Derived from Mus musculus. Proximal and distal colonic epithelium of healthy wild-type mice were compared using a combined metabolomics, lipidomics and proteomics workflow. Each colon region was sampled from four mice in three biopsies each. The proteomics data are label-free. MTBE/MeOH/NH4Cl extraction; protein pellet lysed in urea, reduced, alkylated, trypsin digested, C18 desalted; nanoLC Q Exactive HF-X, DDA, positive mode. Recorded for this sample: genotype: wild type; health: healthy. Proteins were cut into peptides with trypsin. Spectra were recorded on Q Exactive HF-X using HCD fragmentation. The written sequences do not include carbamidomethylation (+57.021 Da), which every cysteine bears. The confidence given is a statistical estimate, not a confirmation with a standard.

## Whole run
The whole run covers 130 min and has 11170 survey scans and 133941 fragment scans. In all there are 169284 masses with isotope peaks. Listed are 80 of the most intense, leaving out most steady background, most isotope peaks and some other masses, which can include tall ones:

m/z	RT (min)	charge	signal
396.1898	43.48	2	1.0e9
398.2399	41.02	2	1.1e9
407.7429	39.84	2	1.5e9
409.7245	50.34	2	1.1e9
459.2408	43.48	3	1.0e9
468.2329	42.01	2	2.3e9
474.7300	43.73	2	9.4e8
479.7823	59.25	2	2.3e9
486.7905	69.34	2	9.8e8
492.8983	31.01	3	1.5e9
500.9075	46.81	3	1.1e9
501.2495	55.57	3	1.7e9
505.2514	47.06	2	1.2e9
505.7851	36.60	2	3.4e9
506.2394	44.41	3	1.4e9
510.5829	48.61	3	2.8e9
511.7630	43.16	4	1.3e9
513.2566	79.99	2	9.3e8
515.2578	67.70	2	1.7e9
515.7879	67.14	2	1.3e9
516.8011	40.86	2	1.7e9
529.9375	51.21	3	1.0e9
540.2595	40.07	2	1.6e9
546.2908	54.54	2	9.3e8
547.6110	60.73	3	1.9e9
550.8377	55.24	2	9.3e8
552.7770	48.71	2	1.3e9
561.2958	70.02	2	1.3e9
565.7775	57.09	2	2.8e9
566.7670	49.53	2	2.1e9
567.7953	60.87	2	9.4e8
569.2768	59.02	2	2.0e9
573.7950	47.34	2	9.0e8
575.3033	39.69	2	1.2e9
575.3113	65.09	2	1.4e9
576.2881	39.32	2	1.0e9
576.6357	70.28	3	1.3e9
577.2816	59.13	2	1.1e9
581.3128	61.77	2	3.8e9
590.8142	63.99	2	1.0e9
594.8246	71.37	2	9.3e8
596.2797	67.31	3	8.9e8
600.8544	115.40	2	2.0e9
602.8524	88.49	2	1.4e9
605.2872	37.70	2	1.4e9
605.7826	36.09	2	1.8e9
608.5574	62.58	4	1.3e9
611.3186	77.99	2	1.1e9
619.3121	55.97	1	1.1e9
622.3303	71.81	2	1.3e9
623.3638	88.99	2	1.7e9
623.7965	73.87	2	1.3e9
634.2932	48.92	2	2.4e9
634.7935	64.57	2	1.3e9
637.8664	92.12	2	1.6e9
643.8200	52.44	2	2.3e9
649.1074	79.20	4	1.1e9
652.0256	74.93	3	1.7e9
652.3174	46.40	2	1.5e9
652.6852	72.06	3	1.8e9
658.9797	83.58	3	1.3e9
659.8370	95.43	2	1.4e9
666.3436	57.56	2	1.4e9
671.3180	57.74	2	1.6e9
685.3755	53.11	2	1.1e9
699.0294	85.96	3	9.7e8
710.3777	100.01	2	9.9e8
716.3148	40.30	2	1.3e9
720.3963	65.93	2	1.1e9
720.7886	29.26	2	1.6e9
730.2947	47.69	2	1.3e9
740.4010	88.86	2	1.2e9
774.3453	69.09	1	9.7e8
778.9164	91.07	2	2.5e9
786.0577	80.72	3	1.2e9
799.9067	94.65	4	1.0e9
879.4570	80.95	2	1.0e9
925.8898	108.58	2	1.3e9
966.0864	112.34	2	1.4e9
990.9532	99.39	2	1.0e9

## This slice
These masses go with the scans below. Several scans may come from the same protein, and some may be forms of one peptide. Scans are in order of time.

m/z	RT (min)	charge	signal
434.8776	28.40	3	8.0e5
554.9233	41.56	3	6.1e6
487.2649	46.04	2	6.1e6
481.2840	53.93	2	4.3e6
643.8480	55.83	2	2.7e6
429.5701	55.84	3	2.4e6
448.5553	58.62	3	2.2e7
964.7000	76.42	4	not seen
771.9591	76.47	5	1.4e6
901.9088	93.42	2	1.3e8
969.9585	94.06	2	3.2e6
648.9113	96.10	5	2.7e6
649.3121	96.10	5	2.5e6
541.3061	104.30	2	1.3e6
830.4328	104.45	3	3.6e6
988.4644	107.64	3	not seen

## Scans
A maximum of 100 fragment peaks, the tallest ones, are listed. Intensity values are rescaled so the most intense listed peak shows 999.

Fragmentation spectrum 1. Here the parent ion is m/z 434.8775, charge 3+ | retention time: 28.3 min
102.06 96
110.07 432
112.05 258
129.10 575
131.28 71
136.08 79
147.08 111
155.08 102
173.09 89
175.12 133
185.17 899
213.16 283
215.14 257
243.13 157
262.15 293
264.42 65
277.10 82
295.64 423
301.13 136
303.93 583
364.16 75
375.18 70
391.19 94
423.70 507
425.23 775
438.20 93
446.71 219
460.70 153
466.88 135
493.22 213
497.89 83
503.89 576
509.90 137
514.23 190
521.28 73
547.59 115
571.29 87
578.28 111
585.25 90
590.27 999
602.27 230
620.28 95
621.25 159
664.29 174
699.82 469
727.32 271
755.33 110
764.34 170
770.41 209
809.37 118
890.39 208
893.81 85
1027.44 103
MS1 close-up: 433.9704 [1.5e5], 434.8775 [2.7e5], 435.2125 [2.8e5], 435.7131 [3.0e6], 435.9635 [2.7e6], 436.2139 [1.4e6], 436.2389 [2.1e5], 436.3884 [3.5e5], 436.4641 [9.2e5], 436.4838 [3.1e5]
Best match: VIEDPKDEDSR
Posterior probability: 99%
Protein: tRNA (guanine(37)-N(1))-methyltransferase (Trmt5, Q9D0C4)
Fragment assignments: immonium E 102.06, y(1) 175.12, a(2) 185.17, b(2) 213.16, y(2) 262.15, y(6)++ 375.18, y(7)++ 423.70, int. PKDED 585.25, y(10)++ 602.27, y(5) 621.25

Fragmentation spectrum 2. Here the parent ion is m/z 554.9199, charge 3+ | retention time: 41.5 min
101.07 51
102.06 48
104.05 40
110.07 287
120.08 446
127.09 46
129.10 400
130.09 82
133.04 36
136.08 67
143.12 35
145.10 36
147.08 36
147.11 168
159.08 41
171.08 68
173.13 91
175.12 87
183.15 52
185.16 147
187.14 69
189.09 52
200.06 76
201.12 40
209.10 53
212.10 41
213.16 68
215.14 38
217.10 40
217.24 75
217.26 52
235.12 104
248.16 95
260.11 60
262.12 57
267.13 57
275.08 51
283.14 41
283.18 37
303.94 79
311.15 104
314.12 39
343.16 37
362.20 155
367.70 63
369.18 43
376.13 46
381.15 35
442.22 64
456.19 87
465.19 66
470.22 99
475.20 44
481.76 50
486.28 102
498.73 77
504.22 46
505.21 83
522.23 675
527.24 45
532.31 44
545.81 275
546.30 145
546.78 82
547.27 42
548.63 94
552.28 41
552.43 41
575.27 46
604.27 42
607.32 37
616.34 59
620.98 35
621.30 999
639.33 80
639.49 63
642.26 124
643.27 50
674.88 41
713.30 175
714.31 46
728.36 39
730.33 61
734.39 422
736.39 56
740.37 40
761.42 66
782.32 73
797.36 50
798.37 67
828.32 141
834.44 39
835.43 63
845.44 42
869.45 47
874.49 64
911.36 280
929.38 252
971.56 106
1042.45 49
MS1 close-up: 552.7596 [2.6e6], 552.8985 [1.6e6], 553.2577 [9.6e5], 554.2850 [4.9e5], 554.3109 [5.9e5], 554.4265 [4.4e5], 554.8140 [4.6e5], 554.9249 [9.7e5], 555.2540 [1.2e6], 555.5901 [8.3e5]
Best match: FNAHGDAN[+0.9840]TIVCNTK
Posterior probability: 99%
Protein: Galectin-1 (Lgals1, P16045)
Fragment assignments: immonium H 110.07, immonium F 120.08, y(1)-H2O 129.10, y(1)-NH3 130.09, immonium C(cam) 133.04, y(1) 147.11, int. IV-CO 185.16, int. TI-CO 187.14, int. AH 209.10, int. IV 213.16, int. TI 215.14, y(2) 248.16, int. VC 260.11, b(2) 262.12, y(5)++ 311.15, y(3) 362.20, y(6)++ 367.70, int. CNT 376.13, int. AHGD 381.15, a(4) 442.22, b(9)-H2O++ 456.19, b(9)++ 465.19, b(4) 470.22, int. VCNT 475.20, y(4)-H2O 504.22, y(4)-NH3 505.21, y(4) 522.23, b(5) 527.24, y(5)-NH3 604.27, y(5) 621.30, b(6) 642.26, b(7) 713.30, y(6) 734.39, b(8) 828.32, y(7) 835.43, b(9)-H2O 911.36, b(9) 929.38, b(10) 1042.45

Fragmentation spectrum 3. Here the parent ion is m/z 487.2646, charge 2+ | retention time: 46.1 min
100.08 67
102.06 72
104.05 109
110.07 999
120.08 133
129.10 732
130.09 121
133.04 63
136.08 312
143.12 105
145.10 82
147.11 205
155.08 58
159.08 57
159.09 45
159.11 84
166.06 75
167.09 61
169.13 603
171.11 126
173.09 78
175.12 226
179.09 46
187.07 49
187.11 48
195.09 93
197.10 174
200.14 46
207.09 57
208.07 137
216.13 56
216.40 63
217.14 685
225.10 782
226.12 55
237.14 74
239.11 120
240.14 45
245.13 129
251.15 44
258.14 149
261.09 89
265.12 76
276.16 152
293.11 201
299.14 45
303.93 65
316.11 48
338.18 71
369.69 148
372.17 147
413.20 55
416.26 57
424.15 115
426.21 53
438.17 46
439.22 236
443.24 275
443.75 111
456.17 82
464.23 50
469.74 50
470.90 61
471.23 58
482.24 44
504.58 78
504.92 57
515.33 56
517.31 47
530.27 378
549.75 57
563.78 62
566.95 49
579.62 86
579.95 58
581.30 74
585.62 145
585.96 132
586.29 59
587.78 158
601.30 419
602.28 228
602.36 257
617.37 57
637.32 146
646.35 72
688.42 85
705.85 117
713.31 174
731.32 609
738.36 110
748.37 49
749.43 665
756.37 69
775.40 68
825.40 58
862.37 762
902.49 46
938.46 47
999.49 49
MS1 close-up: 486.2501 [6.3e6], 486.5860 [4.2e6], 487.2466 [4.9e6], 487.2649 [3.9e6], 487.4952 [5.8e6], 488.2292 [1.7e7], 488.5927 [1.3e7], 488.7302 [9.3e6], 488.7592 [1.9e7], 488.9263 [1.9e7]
Best match: SHFSVIGAR
Posterior probability: 99%
Protein: Cyclin-G-associated kinase (Gak, Q99KY4)
Fragment assignments: immonium H 110.07, immonium F 120.08, y(1) 175.12, a(2) 197.10, b(2)-H2O 207.09, b(2) 225.10, b(3) 372.17, y(4) 416.26, y(8)++ 443.75, int. HFSV 471.23, y(5) 515.33, y(6) 602.36, y(7) 749.43
Probable co-eluting peptide: IMEYYEK, charge 2, m/z 488.23; its peaks: y(1) 147.11, b(2) 245.13, y(2) 276.16, y(3) 439.22, y(4) 602.28, y(5) 731.32, y(6) 862.37

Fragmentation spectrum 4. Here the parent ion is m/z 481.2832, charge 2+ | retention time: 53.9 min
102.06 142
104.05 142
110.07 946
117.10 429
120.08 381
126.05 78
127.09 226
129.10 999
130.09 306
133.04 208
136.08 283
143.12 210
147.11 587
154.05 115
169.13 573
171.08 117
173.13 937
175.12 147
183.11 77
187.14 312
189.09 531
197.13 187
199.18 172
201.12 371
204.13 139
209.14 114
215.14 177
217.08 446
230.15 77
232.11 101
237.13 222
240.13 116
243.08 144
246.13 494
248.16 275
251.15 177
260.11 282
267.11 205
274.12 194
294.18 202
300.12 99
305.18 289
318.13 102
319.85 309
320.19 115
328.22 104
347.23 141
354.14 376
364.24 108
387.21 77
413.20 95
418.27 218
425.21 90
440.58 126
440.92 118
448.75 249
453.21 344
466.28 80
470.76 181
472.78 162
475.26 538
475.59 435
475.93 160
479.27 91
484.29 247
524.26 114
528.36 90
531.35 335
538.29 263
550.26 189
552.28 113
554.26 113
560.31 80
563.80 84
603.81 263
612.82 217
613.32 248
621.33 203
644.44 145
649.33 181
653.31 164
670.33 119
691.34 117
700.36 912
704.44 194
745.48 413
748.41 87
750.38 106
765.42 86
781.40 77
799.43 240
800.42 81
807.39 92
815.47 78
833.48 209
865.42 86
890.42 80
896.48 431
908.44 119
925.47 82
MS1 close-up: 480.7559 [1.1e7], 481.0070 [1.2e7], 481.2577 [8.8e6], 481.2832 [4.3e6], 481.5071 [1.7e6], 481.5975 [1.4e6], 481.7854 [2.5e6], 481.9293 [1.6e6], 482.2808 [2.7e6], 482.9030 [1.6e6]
Best match: SETIIITGK
Posterior probability: 99%
Protein: Vigilin (Hdlbp, Q8VDJ3)
Fragment assignments: immonium E 102.06, y(1)-H2O 129.10, y(1)-NH3 130.09, y(1) 147.11, a(2) 189.09, y(4)-NH3++ 201.12, y(2) 204.13, b(2) 217.08, b(3)-H2O 300.12, y(3) 305.18, b(3) 318.13, y(7)-H2O++ 364.24, b(4)-H2O 413.20, y(4) 418.27, y(5) 531.35, y(6) 644.44, y(7) 745.48

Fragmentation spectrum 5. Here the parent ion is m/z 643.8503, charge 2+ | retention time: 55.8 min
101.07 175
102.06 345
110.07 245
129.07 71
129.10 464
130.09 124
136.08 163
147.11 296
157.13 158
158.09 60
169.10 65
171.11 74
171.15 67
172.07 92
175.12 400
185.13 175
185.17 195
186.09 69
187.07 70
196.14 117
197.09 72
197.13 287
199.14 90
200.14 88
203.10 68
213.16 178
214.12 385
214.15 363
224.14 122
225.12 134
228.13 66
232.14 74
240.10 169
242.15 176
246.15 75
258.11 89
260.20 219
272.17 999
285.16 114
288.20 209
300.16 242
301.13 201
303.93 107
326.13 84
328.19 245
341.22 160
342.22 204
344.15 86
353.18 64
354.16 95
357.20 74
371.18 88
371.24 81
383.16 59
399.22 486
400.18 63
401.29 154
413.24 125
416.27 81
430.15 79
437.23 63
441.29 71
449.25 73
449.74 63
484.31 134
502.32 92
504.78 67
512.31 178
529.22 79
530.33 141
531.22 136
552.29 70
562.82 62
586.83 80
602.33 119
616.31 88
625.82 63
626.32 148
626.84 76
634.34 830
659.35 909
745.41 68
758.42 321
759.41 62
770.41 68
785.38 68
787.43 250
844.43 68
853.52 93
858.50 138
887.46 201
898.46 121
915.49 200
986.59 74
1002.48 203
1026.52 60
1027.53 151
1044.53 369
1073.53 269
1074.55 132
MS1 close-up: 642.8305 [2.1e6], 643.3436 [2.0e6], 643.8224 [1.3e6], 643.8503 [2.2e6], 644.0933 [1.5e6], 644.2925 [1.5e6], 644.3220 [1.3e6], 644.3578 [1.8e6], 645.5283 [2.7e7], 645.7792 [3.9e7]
Best match: NGEKLQDLELK
Posterior probability: 90%
Protein: Vigilin (Hdlbp, Q8VDJ3)
Fragment assignments: immonium Q 101.07, immonium E 102.06, y(1)-H2O 129.10, y(1)-NH3 130.09, y(1) 147.11, b(2) 172.07, y(2) 260.20, y(4)-H2O 484.31, y(4) 502.32, y(10)++ 586.83, y(6) 745.41, b(7) 785.38, y(7) 858.50, b(8) 898.46, y(8) 986.59
Probable co-eluting peptide: VNADEVGGEALGR, charge 2, m/z 643.82; its peaks: y(1) 175.12, b(2) 214.12, y(2) 232.14, b(3) 285.16, b(4) 400.18, y(4) 416.27, y(6) 602.33, y(7) 659.35, y(8) 758.42, y(9) 887.46, y(10) 1002.48

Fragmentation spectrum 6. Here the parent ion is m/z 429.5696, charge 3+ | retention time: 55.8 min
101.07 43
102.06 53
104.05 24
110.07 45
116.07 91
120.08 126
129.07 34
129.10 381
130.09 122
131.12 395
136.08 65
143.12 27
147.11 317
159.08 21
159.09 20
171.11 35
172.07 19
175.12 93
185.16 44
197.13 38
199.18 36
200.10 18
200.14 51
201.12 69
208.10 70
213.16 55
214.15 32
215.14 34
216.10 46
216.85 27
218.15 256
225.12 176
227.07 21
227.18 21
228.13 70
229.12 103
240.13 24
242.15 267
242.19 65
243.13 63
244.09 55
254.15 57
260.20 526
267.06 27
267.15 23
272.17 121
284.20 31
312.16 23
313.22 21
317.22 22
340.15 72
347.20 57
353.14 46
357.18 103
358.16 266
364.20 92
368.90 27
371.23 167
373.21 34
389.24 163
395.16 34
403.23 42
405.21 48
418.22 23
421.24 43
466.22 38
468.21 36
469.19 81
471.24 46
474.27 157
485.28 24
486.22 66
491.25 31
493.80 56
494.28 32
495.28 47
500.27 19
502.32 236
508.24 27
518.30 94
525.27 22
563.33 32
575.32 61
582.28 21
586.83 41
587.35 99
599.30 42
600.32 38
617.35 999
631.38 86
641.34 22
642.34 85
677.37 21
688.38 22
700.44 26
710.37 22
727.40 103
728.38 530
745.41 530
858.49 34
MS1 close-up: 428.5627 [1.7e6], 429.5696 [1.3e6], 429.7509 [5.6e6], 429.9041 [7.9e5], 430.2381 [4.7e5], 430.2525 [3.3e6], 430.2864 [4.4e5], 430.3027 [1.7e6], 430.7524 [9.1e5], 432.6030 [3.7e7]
The same neutral mass as scan 5, at another charge and at about the same time. Shared peaks include scan 5's b(2), y(1), y(2), y(4), y(6), y(7) and y(10)++.
Best match: NGEKLQDLELK
Posterior probability: 99%
Protein: Vigilin (Hdlbp, Q8VDJ3)
Fragment assignments: immonium Q 101.07, immonium E 102.06, y(1)-H2O 129.10, y(1)-NH3 130.09, y(1) 147.11, b(2) 172.07, int. DL-CO 201.12, int. LQ-CO 214.15, int. LE-CO 215.14, int. QD-CO 216.10, int. LE-H2O 225.12, int. DL 229.12, int. LQ 242.15, y(2)-H2O 242.19, int. LE 243.13, int. QD 244.09, y(2) 260.20, int. DLE-H2O 340.15, int. LQD 357.18, int. DLE 358.16, y(6)-H2O++ 364.20, y(3)-H2O 371.23, y(6)++ 373.21, y(3) 389.24, y(7)-NH3++ 421.24, int. DLEL 471.24, int. QDLE 486.22, y(8)++ 493.80, y(4) 502.32, b(5)-NH3 525.27, y(10)++ 586.83, y(5) 617.35, y(6)-H2O 727.40, y(6)-NH3 728.38, y(6) 745.41, y(7) 858.49

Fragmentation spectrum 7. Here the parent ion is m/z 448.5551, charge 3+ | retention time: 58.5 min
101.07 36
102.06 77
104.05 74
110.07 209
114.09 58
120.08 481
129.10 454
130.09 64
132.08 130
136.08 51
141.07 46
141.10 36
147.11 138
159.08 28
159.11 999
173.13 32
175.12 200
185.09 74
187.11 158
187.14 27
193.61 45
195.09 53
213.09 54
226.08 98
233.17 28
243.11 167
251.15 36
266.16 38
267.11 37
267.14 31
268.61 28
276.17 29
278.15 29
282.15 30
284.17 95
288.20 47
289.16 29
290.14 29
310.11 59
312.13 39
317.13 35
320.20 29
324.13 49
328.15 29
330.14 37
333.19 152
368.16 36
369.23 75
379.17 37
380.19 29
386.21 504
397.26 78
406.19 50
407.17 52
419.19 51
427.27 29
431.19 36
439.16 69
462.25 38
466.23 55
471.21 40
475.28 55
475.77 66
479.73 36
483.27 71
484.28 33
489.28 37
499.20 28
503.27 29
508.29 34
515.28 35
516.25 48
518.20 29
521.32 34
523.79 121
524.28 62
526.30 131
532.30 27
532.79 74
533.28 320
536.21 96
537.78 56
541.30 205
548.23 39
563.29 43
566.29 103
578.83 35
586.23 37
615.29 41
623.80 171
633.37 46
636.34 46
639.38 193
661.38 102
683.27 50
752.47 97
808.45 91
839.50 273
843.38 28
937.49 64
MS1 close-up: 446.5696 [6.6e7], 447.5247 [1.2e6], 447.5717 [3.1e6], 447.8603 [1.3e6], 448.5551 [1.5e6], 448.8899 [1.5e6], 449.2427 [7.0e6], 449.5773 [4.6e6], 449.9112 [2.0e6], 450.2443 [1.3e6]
Best match: PDGHEFKFPNR
Posterior probability: 99%
Protein: Galectin-1 (Lgals1, P16045)
Fragment assignments: immonium E 102.06, immonium H 110.07, immonium F 120.08, y(1) 175.12, a(2) 185.09, y(3)++ 193.61, b(2) 213.09, y(4)++ 267.14, b(5)++ 268.61, y(2) 289.16, int. GHE 324.13, y(3) 386.21, b(7)++ 406.19, b(4) 407.17, int. DGHE 439.16, b(8)-NH3++ 471.21, b(8)++ 479.73, y(4)-H2O 515.28, b(5)-H2O 518.20, y(4) 533.28, b(5) 536.21, y(8)++ 537.78, y(9)++ 566.29, y(10)-NH3++ 615.29, y(10)++ 623.80, y(5) 661.38, b(6) 683.27, y(6) 808.45, y(7) 937.49

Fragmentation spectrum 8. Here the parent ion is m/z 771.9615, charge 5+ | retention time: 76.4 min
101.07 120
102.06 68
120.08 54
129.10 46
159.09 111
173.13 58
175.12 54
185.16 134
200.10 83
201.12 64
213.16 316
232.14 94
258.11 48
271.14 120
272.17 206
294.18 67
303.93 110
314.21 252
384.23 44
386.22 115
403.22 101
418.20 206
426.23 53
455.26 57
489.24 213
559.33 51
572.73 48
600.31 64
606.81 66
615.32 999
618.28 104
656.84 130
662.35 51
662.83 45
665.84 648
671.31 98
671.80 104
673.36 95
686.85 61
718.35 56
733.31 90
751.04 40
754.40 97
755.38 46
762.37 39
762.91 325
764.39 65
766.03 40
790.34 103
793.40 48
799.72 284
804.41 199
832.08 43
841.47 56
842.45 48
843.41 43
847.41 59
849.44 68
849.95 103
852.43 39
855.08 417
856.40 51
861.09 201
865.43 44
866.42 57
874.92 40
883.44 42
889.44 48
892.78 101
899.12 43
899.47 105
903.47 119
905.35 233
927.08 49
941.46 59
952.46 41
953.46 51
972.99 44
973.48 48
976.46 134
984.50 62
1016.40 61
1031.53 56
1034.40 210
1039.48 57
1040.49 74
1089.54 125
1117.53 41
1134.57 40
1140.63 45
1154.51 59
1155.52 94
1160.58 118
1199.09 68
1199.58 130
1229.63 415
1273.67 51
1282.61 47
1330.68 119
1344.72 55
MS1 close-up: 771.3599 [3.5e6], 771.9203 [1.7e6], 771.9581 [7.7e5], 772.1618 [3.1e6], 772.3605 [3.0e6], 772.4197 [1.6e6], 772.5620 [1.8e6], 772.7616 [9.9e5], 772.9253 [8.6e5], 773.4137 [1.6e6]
Best match: DYNVQIKFPDREENPVHSVEPSIQEN[+0.9840]GDEAGEGR
Posterior probability: 90%
Protein: Vigilin (Hdlbp, Q8VDJ3)
Fragment assignments: immonium Q 101.07, immonium E 102.06, immonium F 120.08, y(1) 175.12, y(2) 232.14, int. EAG 258.11, y(4) 418.20, int. PSIQ 426.23, int. NVQI 455.26, y(5) 489.24, y(11)-H2O++ 572.73, y(6) 618.28, y(7) 733.31, y(8) 790.34, b(20)+++ 799.72, b(21)+++ 832.08, b(22)+++ 861.09, b(14)++ 874.92, y(9) 905.35, b(24)+++ 941.46, b(16)++ 972.99, b(25)+++ 984.50, y(10)-H2O 1016.40, y(10) 1034.40, b(19)++ 1134.57, b(20)++ 1199.09, b(20)++ iso1 1199.58, b(22)-NH3++ 1282.61

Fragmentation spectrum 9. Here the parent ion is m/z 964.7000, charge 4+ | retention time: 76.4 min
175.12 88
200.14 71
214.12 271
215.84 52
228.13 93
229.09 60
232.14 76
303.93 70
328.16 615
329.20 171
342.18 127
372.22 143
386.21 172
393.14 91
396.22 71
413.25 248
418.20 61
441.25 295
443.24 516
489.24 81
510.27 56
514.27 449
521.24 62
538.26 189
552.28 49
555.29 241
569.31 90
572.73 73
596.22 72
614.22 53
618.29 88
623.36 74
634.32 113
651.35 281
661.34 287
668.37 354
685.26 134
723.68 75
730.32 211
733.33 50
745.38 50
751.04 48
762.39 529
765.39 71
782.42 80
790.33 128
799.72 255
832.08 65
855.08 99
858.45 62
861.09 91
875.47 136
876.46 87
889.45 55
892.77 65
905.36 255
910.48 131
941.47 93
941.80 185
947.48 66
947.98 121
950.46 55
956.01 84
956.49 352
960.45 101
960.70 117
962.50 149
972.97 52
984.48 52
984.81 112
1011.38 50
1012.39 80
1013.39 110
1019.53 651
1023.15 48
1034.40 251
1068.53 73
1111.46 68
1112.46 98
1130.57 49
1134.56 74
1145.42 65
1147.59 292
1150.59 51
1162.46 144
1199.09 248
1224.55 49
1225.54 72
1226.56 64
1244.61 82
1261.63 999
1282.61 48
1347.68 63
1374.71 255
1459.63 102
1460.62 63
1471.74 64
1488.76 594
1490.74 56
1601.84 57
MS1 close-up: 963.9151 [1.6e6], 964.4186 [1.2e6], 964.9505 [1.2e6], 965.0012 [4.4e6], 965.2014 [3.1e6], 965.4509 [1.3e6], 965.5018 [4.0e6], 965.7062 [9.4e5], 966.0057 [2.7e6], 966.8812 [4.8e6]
Same neutral mass as scan 8, at another charge and at about the same time. Shared peaks include that scan's y(1), y(2), y(4), y(5), y(6), y(8), y(9) and y(10).
Best match: DYNVQIKFPDREENPVHSVEPSIQEN[+0.9840]GDEAGEGR
Posterior probability: 99%
Protein: Vigilin (Hdlbp, Q8VDJ3)
Fragment assignments: y(1) 175.12, y(2) 232.14, b(3) 393.14, y(4) 418.20, y(5) 489.24, y(11)-H2O++ 572.73, y(6) 618.29, b(18)+++ 723.68, y(14)++ 730.32, y(8) 790.33, b(20)+++ 799.72, b(21)+++ 832.08, b(22)+++ 861.09, y(9) 905.36, b(24)+++ 941.47, b(24)+++ iso1 941.80, parent-NH3++++ 960.45, parent-NH3++++ iso1 960.70, b(16)++ 972.97, b(25)+++ 984.48, b(25)+++ iso1 984.81, y(10) 1034.40, b(19)++ 1134.56, y(11)-NH3 1145.42, y(11) 1162.46, b(20)++ 1199.09, b(22)-NH3++ 1282.61, b(23)++ 1347.68, y(14) 1459.63

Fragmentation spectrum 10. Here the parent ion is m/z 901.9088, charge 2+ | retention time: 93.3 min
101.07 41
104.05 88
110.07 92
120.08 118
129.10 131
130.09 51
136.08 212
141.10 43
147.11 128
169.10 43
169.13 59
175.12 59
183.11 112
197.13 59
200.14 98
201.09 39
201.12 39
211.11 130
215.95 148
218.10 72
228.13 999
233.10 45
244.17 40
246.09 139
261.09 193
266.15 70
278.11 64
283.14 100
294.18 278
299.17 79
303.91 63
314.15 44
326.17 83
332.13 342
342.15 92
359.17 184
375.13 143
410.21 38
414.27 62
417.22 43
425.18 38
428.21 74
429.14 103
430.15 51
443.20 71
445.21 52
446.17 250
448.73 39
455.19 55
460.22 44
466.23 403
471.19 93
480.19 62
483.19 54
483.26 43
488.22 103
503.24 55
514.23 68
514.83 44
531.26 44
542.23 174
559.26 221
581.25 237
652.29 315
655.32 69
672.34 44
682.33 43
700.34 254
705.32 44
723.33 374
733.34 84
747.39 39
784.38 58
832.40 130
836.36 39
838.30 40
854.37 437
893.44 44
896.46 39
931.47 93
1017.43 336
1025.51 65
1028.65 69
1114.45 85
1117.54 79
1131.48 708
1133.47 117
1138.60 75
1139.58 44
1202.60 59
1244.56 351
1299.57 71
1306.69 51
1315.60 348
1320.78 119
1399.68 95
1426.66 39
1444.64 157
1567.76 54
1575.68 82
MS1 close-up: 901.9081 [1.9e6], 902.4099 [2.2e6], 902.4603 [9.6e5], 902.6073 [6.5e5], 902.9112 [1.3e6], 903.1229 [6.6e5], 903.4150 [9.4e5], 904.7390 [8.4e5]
Best match: LNMEAINYMAADGDFK
Posterior probability: 99%
Protein: Galectin-1 (Lgals1, P16045)
Fragment assignments: immonium M 104.05, immonium F 120.08, y(1)-H2O 129.10, y(1)-NH3 130.09, immonium Y 136.08, y(1) 147.11, a(2) 200.14, int. EA 201.09, b(2)-NH3 211.11, int. NM-CO 218.10, b(2) 228.13, int. ME-CO 233.10, int. NM 246.09, int. ME 261.09, int. NY 278.11, y(2) 294.18, int. AIN 299.17, int. MEA 332.13, b(3)-NH3 342.15, b(3) 359.17, int. NME 375.13, int. EAIN 428.21, int. MEAI 445.21, int. NMEA 446.17, a(4) 460.22, y(4) 466.23, b(4)-NH3 471.19, int. NYMA 480.19, b(4) 488.22, a(5) 531.26, b(5)-NH3 542.23, b(5) 559.26, y(5) 581.25, y(6) 652.29, b(6)-NH3 655.32, b(6) 672.34, y(7)-H2O 705.32, y(7) 723.33, y(8)-H2O 836.36, y(8) 854.37, y(9) 1017.43, y(10)-NH3 1114.45, y(10) 1131.48, y(11) 1244.56, y(12) 1315.60, y(13) 1444.64, y(14) 1575.68

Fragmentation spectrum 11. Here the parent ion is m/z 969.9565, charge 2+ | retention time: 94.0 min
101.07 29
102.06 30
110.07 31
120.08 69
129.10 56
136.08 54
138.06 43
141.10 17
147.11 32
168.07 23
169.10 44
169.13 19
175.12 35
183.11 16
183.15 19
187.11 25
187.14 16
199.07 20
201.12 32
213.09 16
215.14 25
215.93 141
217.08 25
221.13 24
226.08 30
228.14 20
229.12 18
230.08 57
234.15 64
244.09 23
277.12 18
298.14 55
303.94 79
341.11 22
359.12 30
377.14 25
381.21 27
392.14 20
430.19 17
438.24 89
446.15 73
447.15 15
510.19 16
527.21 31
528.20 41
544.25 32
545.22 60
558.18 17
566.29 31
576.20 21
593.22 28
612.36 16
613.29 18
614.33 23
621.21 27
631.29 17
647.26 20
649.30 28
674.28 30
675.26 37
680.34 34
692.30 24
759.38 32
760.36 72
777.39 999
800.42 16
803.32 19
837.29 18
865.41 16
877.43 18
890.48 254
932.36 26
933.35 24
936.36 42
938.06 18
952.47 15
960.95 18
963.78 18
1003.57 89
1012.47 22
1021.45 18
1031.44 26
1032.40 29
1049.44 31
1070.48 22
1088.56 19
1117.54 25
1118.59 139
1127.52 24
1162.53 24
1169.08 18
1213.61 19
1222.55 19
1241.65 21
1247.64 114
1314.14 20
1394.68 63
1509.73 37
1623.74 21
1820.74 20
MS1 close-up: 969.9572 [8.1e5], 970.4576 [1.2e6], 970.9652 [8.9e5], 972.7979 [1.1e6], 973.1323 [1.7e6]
Best match: VSENDFEDLLPNQGFSK
Posterior probability: 99%
Protein: Cyclin-G-associated kinase (Gak, Q99KY4)
Fragment assignments: immonium Q 101.07, immonium E 102.06, immonium F 120.08, y(1)-H2O 129.10, y(1) 147.11, b(2)-H2O 169.10, b(2) 187.11, int. SE-H2O 199.07, int. DL-CO 201.12, int. SE 217.08, int. EN-H2O 226.08, int. DL 229.12, y(2) 234.15, int. EN 244.09, int. FE 277.12, b(3)-H2O 298.14, int. END-H2O 341.11, int. END 359.12, int. NDF 377.14, y(3) 381.21, int. DFE 392.14, b(4) 430.19, y(4) 438.24, int. SEND 446.15, b(5)-H2O 527.21, b(5)-NH3 528.20, int. PNQGF 544.25, b(5) 545.22, y(5) 566.29, int. PNQGFS 631.29, b(6)-H2O 674.28, b(6)-NH3 675.26, y(6) 680.34, y(7)-H2O 759.38, y(7)-NH3 760.36, y(7) 777.39, b(7)-H2O 803.32, y(8) 890.48, b(8) 936.36, parent-H2O++ 960.95, y(9) 1003.57, a(9) 1021.45, b(9)-H2O 1031.44, b(9) 1049.44, y(10) 1118.59, b(10) 1162.53, y(11) 1247.64, y(13) 1509.73

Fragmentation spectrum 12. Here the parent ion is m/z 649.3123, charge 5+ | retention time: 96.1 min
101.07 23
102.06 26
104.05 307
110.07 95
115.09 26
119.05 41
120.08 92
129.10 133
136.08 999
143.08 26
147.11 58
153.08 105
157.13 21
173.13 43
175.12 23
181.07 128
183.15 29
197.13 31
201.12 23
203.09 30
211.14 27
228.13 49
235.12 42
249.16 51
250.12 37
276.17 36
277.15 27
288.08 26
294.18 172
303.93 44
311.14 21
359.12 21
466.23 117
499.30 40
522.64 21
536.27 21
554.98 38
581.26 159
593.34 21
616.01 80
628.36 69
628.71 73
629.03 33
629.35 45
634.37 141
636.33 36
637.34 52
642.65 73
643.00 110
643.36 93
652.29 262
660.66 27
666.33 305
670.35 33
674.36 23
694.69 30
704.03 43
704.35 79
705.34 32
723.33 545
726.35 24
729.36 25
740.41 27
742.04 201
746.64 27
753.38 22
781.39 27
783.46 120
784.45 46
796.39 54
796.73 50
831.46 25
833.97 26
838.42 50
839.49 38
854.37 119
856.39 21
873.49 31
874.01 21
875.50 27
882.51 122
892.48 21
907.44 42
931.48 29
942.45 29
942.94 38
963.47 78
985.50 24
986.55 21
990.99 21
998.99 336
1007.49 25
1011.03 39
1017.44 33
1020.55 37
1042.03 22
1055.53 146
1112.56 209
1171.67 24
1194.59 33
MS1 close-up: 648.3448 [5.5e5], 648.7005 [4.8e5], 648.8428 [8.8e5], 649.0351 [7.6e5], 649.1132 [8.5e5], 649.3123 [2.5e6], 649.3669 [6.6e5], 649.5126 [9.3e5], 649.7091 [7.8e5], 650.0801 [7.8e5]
Best match: LPDGHEFKFPNRLNMEAINYMAADGDFK picked at isotope +2
Posterior probability: 90%
Protein: Galectin-1 (Lgals1, P16045)
Fragment assignments: immonium E 102.06, immonium M 104.05, immonium H 110.07, int. AA-CO 115.09, immonium F 120.08, y(1)-H2O 129.10, immonium Y 136.08, int. AA 143.08, y(1) 147.11, a(2) 183.15, int. MA 203.09, b(2) 211.14, int. LN 228.13, y(2)-H2O 276.17, y(2)-NH3 277.15, int. DGD 288.08, y(2) 294.18, int. ADGD 359.12, y(4) 466.23, b(9)++ 536.27, y(5) 581.26, b(16)+++ 642.65, y(6) 652.29, b(17)+++ 666.33, b(18)+++ 704.03, y(7) 723.33, b(19)+++ 742.04, b(20)+++ 796.39, y(8) 854.37, b(8)-NH3 907.44, b(16)++ 963.47, b(17)++ 998.99, y(9) 1017.44, b(18)++ 1055.53, b(19)++ 1112.56

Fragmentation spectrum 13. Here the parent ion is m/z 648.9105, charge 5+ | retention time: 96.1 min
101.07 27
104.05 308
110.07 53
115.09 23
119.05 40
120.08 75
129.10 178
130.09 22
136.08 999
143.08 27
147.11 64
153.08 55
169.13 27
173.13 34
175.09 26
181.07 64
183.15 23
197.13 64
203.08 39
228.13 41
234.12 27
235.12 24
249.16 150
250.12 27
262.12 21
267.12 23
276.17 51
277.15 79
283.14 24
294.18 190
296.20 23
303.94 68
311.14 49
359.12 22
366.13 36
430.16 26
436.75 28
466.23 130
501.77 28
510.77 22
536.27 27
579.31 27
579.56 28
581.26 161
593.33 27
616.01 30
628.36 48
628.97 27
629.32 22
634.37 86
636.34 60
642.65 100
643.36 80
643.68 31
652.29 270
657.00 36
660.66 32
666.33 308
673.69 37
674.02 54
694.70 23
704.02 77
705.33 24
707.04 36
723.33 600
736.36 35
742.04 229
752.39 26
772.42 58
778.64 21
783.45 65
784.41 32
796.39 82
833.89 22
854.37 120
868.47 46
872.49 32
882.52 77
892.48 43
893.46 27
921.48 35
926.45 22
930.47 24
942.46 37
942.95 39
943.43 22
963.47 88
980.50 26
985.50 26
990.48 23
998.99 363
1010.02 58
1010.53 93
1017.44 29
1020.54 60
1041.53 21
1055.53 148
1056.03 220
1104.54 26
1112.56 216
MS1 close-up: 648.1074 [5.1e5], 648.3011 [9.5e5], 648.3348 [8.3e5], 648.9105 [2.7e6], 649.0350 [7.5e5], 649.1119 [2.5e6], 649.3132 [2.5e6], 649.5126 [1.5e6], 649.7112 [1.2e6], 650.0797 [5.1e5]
Compared with scan 10, this peptide measures about 1437.71 Da heavier. Shared peaks include scan 10's y(1), y(2), y(4), y(5), y(6), y(7), y(8) and y(9).
Best match: LPDGHEFKFPNRLNMEAINYMAADGDFK
Posterior probability: 90%
Protein: Galectin-1 (Lgals1, P16045)
Fragment assignments: immonium M 104.05, immonium H 110.07, int. AA-CO 115.09, immonium F 120.08, y(1)-H2O 129.10, y(1)-NH3 130.09, immonium Y 136.08, int. AA 143.08, y(1) 147.11, int. MA-CO 175.09, a(2) 183.15, int. MA 203.08, int. LN 228.13, y(2)-H2O 276.17, y(2)-NH3 277.15, y(2) 294.18, int. ADGD 359.12, y(4) 466.23, b(9)++ 536.27, y(5) 581.26, b(16)+++ 642.65, y(6) 652.29, b(17)+++ 666.33, b(18)+++ 704.02, y(7) 723.33, b(19)+++ 742.04, b(20)+++ 796.39, y(8) 854.37, b(16)++ 963.47, b(17)-NH3++ 990.48, b(17)++ 998.99, y(9) 1017.44, b(18)++ 1055.53, b(18)++ iso1 1056.03, b(19)++ 1112.56

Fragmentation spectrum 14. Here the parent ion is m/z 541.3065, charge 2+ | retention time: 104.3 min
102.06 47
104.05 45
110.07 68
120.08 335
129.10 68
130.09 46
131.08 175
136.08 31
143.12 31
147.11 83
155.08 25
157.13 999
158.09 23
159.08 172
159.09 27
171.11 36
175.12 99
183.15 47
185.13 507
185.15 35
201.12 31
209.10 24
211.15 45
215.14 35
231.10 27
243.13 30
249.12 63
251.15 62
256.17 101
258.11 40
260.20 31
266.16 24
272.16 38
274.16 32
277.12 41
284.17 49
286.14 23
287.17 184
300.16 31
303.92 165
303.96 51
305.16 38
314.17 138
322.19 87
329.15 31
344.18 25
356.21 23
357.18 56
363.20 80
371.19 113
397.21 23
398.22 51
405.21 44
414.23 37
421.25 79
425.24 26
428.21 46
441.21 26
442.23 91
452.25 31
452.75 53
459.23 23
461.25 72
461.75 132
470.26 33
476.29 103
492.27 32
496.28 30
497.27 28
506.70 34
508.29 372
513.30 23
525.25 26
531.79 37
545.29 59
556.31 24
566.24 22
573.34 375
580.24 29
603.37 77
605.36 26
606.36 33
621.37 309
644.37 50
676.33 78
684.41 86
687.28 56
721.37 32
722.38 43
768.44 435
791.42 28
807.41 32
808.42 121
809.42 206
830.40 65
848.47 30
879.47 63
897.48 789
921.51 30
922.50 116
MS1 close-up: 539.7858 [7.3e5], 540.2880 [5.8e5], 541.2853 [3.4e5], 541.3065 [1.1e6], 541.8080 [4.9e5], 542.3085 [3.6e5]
Best match: AIEFLSVFR
Posterior probability: 99%
Protein: tRNA (guanine(37)-N(1))-methyltransferase (Trmt5, Q9D0C4)
Fragment assignments: immonium E 102.06, immonium F 120.08, a(2) 157.13, y(1)-NH3 158.09, y(1) 175.12, b(2) 185.13, int. LS 201.12, int. IE-CO 215.14, int. IE 243.13, int. EF-CO 249.12, int. EF 277.12, y(2)-NH3 305.16, b(3) 314.17, y(2) 322.19, y(3) 421.25, y(8)-NH3++ 497.27, y(4) 508.29, b(5)-H2O 556.31, y(5) 621.37, y(6) 768.44, y(7)-H2O 879.47, y(7) 897.48

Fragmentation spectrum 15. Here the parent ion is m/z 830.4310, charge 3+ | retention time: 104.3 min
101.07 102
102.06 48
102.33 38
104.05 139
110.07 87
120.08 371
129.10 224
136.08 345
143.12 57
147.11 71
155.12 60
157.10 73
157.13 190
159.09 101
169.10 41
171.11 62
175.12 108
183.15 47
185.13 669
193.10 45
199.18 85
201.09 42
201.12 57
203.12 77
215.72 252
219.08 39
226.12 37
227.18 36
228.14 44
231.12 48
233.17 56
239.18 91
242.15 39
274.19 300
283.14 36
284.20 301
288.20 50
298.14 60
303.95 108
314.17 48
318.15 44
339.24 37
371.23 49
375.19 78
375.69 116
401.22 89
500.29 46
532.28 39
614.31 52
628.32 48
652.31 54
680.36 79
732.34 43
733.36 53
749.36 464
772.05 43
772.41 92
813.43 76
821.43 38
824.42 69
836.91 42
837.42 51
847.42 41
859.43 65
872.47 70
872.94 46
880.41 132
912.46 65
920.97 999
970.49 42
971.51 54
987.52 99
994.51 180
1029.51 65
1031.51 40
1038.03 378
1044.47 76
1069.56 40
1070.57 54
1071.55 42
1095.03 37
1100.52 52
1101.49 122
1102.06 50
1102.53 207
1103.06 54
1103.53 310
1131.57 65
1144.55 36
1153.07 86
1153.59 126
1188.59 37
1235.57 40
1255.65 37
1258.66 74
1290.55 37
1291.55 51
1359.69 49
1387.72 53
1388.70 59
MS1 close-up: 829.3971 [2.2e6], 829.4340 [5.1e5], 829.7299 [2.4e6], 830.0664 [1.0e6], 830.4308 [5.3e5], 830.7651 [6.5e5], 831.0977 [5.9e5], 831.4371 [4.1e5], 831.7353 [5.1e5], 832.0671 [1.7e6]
Best match: IAVMSFPAEGVESAIKNNIEDVR
Posterior probability: 99%
Protein: Cyclin-G-associated kinase (Gak, Q99KY4)
Fragment assignments: immonium E 102.06, immonium M 104.05, immonium F 120.08, int. GV-CO 129.10, int. AV-CO 143.12, int. GV 157.10, a(2) 157.13, int. PA 169.10, int. AV 171.11, y(1) 175.12, b(2) 185.13, int. AE 201.09, int. VM-CO 203.12, int. MS 219.08, int. NI 228.14, int. VM 231.12, y(2) 274.19, b(3) 284.20, int. PAE 298.14, int. VMS 318.15, y(5)-NH3 614.31, y(14)++ 772.41, parent-H2O+++ 824.42, y(7) 859.43, b(17)++ 872.94, y(17)-NH3++ 912.46, y(17)++ 920.97, y(8)-NH3 970.49, y(8) 987.52, y(18)++ 994.51, y(19)-NH3++ 1029.51, y(19)++ 1038.03, y(20)-NH3++ 1095.03, y(20)++ 1103.53, y(21)-NH3++ 1144.55, y(21)++ 1153.07, y(22)++ 1188.59, y(11) 1258.66, y(12) 1387.72
Probable co-eluting peptide: LAEAFKYFVQGMGYMPSASMTR, charge 3, m/z 829.07; its peaks: b(3) 314.17, b(5) 532.28, y(6) 652.31, y(7) 749.36, y(8) 880.41

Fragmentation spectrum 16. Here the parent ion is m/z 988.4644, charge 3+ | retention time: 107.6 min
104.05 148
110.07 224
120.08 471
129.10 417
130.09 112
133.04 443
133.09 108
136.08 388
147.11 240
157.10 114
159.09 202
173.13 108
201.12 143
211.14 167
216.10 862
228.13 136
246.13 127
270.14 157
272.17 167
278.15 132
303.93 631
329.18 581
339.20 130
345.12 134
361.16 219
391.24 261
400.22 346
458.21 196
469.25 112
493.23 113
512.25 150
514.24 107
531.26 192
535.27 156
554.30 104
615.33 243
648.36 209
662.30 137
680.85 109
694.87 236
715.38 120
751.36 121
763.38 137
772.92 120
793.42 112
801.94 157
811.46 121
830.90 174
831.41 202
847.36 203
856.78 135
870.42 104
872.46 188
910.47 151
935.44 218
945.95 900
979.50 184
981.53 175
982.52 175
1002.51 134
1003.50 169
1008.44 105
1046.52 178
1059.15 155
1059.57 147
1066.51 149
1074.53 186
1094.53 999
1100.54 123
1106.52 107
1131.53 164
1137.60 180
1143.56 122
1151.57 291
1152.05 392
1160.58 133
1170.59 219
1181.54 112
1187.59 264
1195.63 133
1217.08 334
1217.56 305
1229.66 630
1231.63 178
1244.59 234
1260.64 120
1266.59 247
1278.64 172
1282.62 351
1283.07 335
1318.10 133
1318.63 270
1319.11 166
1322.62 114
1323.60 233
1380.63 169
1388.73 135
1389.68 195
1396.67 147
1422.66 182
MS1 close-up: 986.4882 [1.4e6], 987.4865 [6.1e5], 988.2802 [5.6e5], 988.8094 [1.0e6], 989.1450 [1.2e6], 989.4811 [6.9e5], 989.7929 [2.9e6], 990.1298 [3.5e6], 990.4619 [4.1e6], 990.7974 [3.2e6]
Best match: TNLAMMNPSLPGWKVECVGDDIAWMK
Posterior probability: 90%
Protein: Phosphoenolpyruvate carboxykinase, cytosolic [GTP] (Pck1, Q9Z2V4)
Fragment assignments: immonium M 104.05, y(1)-H2O 129.10, y(1)-NH3 130.09, immonium C(cam) 133.04, y(1) 147.11, immonium W 159.09, b(2) 216.10, y(2) 278.15, b(3) 329.18, b(4) 400.22, int. PGWK 469.25, b(5)-NH3 514.24, b(5) 531.26, y(4) 535.27, y(5) 648.36, b(6) 662.30, y(6) 763.38, y(8) 935.44, y(16)++ 945.95, y(17)++ 1002.51, y(19)++ 1094.53, y(20)++ 1151.57, b(11) 1170.59, y(21)++ 1217.08, y(23)++ 1318.10, y(12) 1422.66

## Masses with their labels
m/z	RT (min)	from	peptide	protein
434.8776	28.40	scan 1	VIEDPKDEDSR	Trmt5
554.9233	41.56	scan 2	FNAHGDAN[+0.9840]TIVCNTK	Lgals1
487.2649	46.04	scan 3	SHFSVIGAR	Gak
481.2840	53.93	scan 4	SETIIITGK	Hdlbp
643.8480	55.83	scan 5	NGEKLQDLELK	Hdlbp
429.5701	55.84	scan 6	NGEKLQDLELK	Hdlbp
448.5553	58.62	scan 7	PDGHEFKFPNR	Lgals1
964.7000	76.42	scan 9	DYNVQIKFPDREENPVHSVEPSIQEN[+0.9840]GDEAGEGR	Hdlbp
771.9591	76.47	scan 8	DYNVQIKFPDREENPVHSVEPSIQEN[+0.9840]GDEAGEGR	Hdlbp
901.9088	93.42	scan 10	LNMEAINYMAADGDFK	Lgals1
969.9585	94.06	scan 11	VSENDFEDLLPNQGFSK	Gak
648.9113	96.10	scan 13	LPDGHEFKFPNRLNMEAINYMAADGDFK	Lgals1
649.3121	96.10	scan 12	LPDGHEFKFPNRLNMEAINYMAADGDFK picked at isotope +2	Lgals1
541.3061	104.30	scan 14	AIEFLSVFR	Trmt5
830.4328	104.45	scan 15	IAVMSFPAEGVESAIKNNIEDVR	Gak
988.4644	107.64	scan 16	TNLAMMNPSLPGWKVECVGDDIAWMK	Pck1

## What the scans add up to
- Scans 1 and 14: 2 peptides of tRNA (guanine(37)-N(1))-methyltransferase (Trmt5, Q9D0C4). These scans cover residues 119-129 and 385-393 of its 501 residues.
- Scans 2, 7, 10, 12 and 13: 4 peptides of Galectin-1 (Lgals1, P16045). These scans cover residues 50-64 and 101-128 of its 135 residues.
- Scans 3, 11 and 15: 3 peptides of Cyclin-G-associated kinase (Gak, Q99KY4). These scans cover residues 415-437, 1146-1154 and 1170-1186 of its 1305 residues.
- Scans 4, 5, 6, 8 and 9: 3 peptides of Vigilin (Hdlbp, Q8VDJ3). These scans cover residues 169-179, 624-632 and 902-935 of its 1268 residues.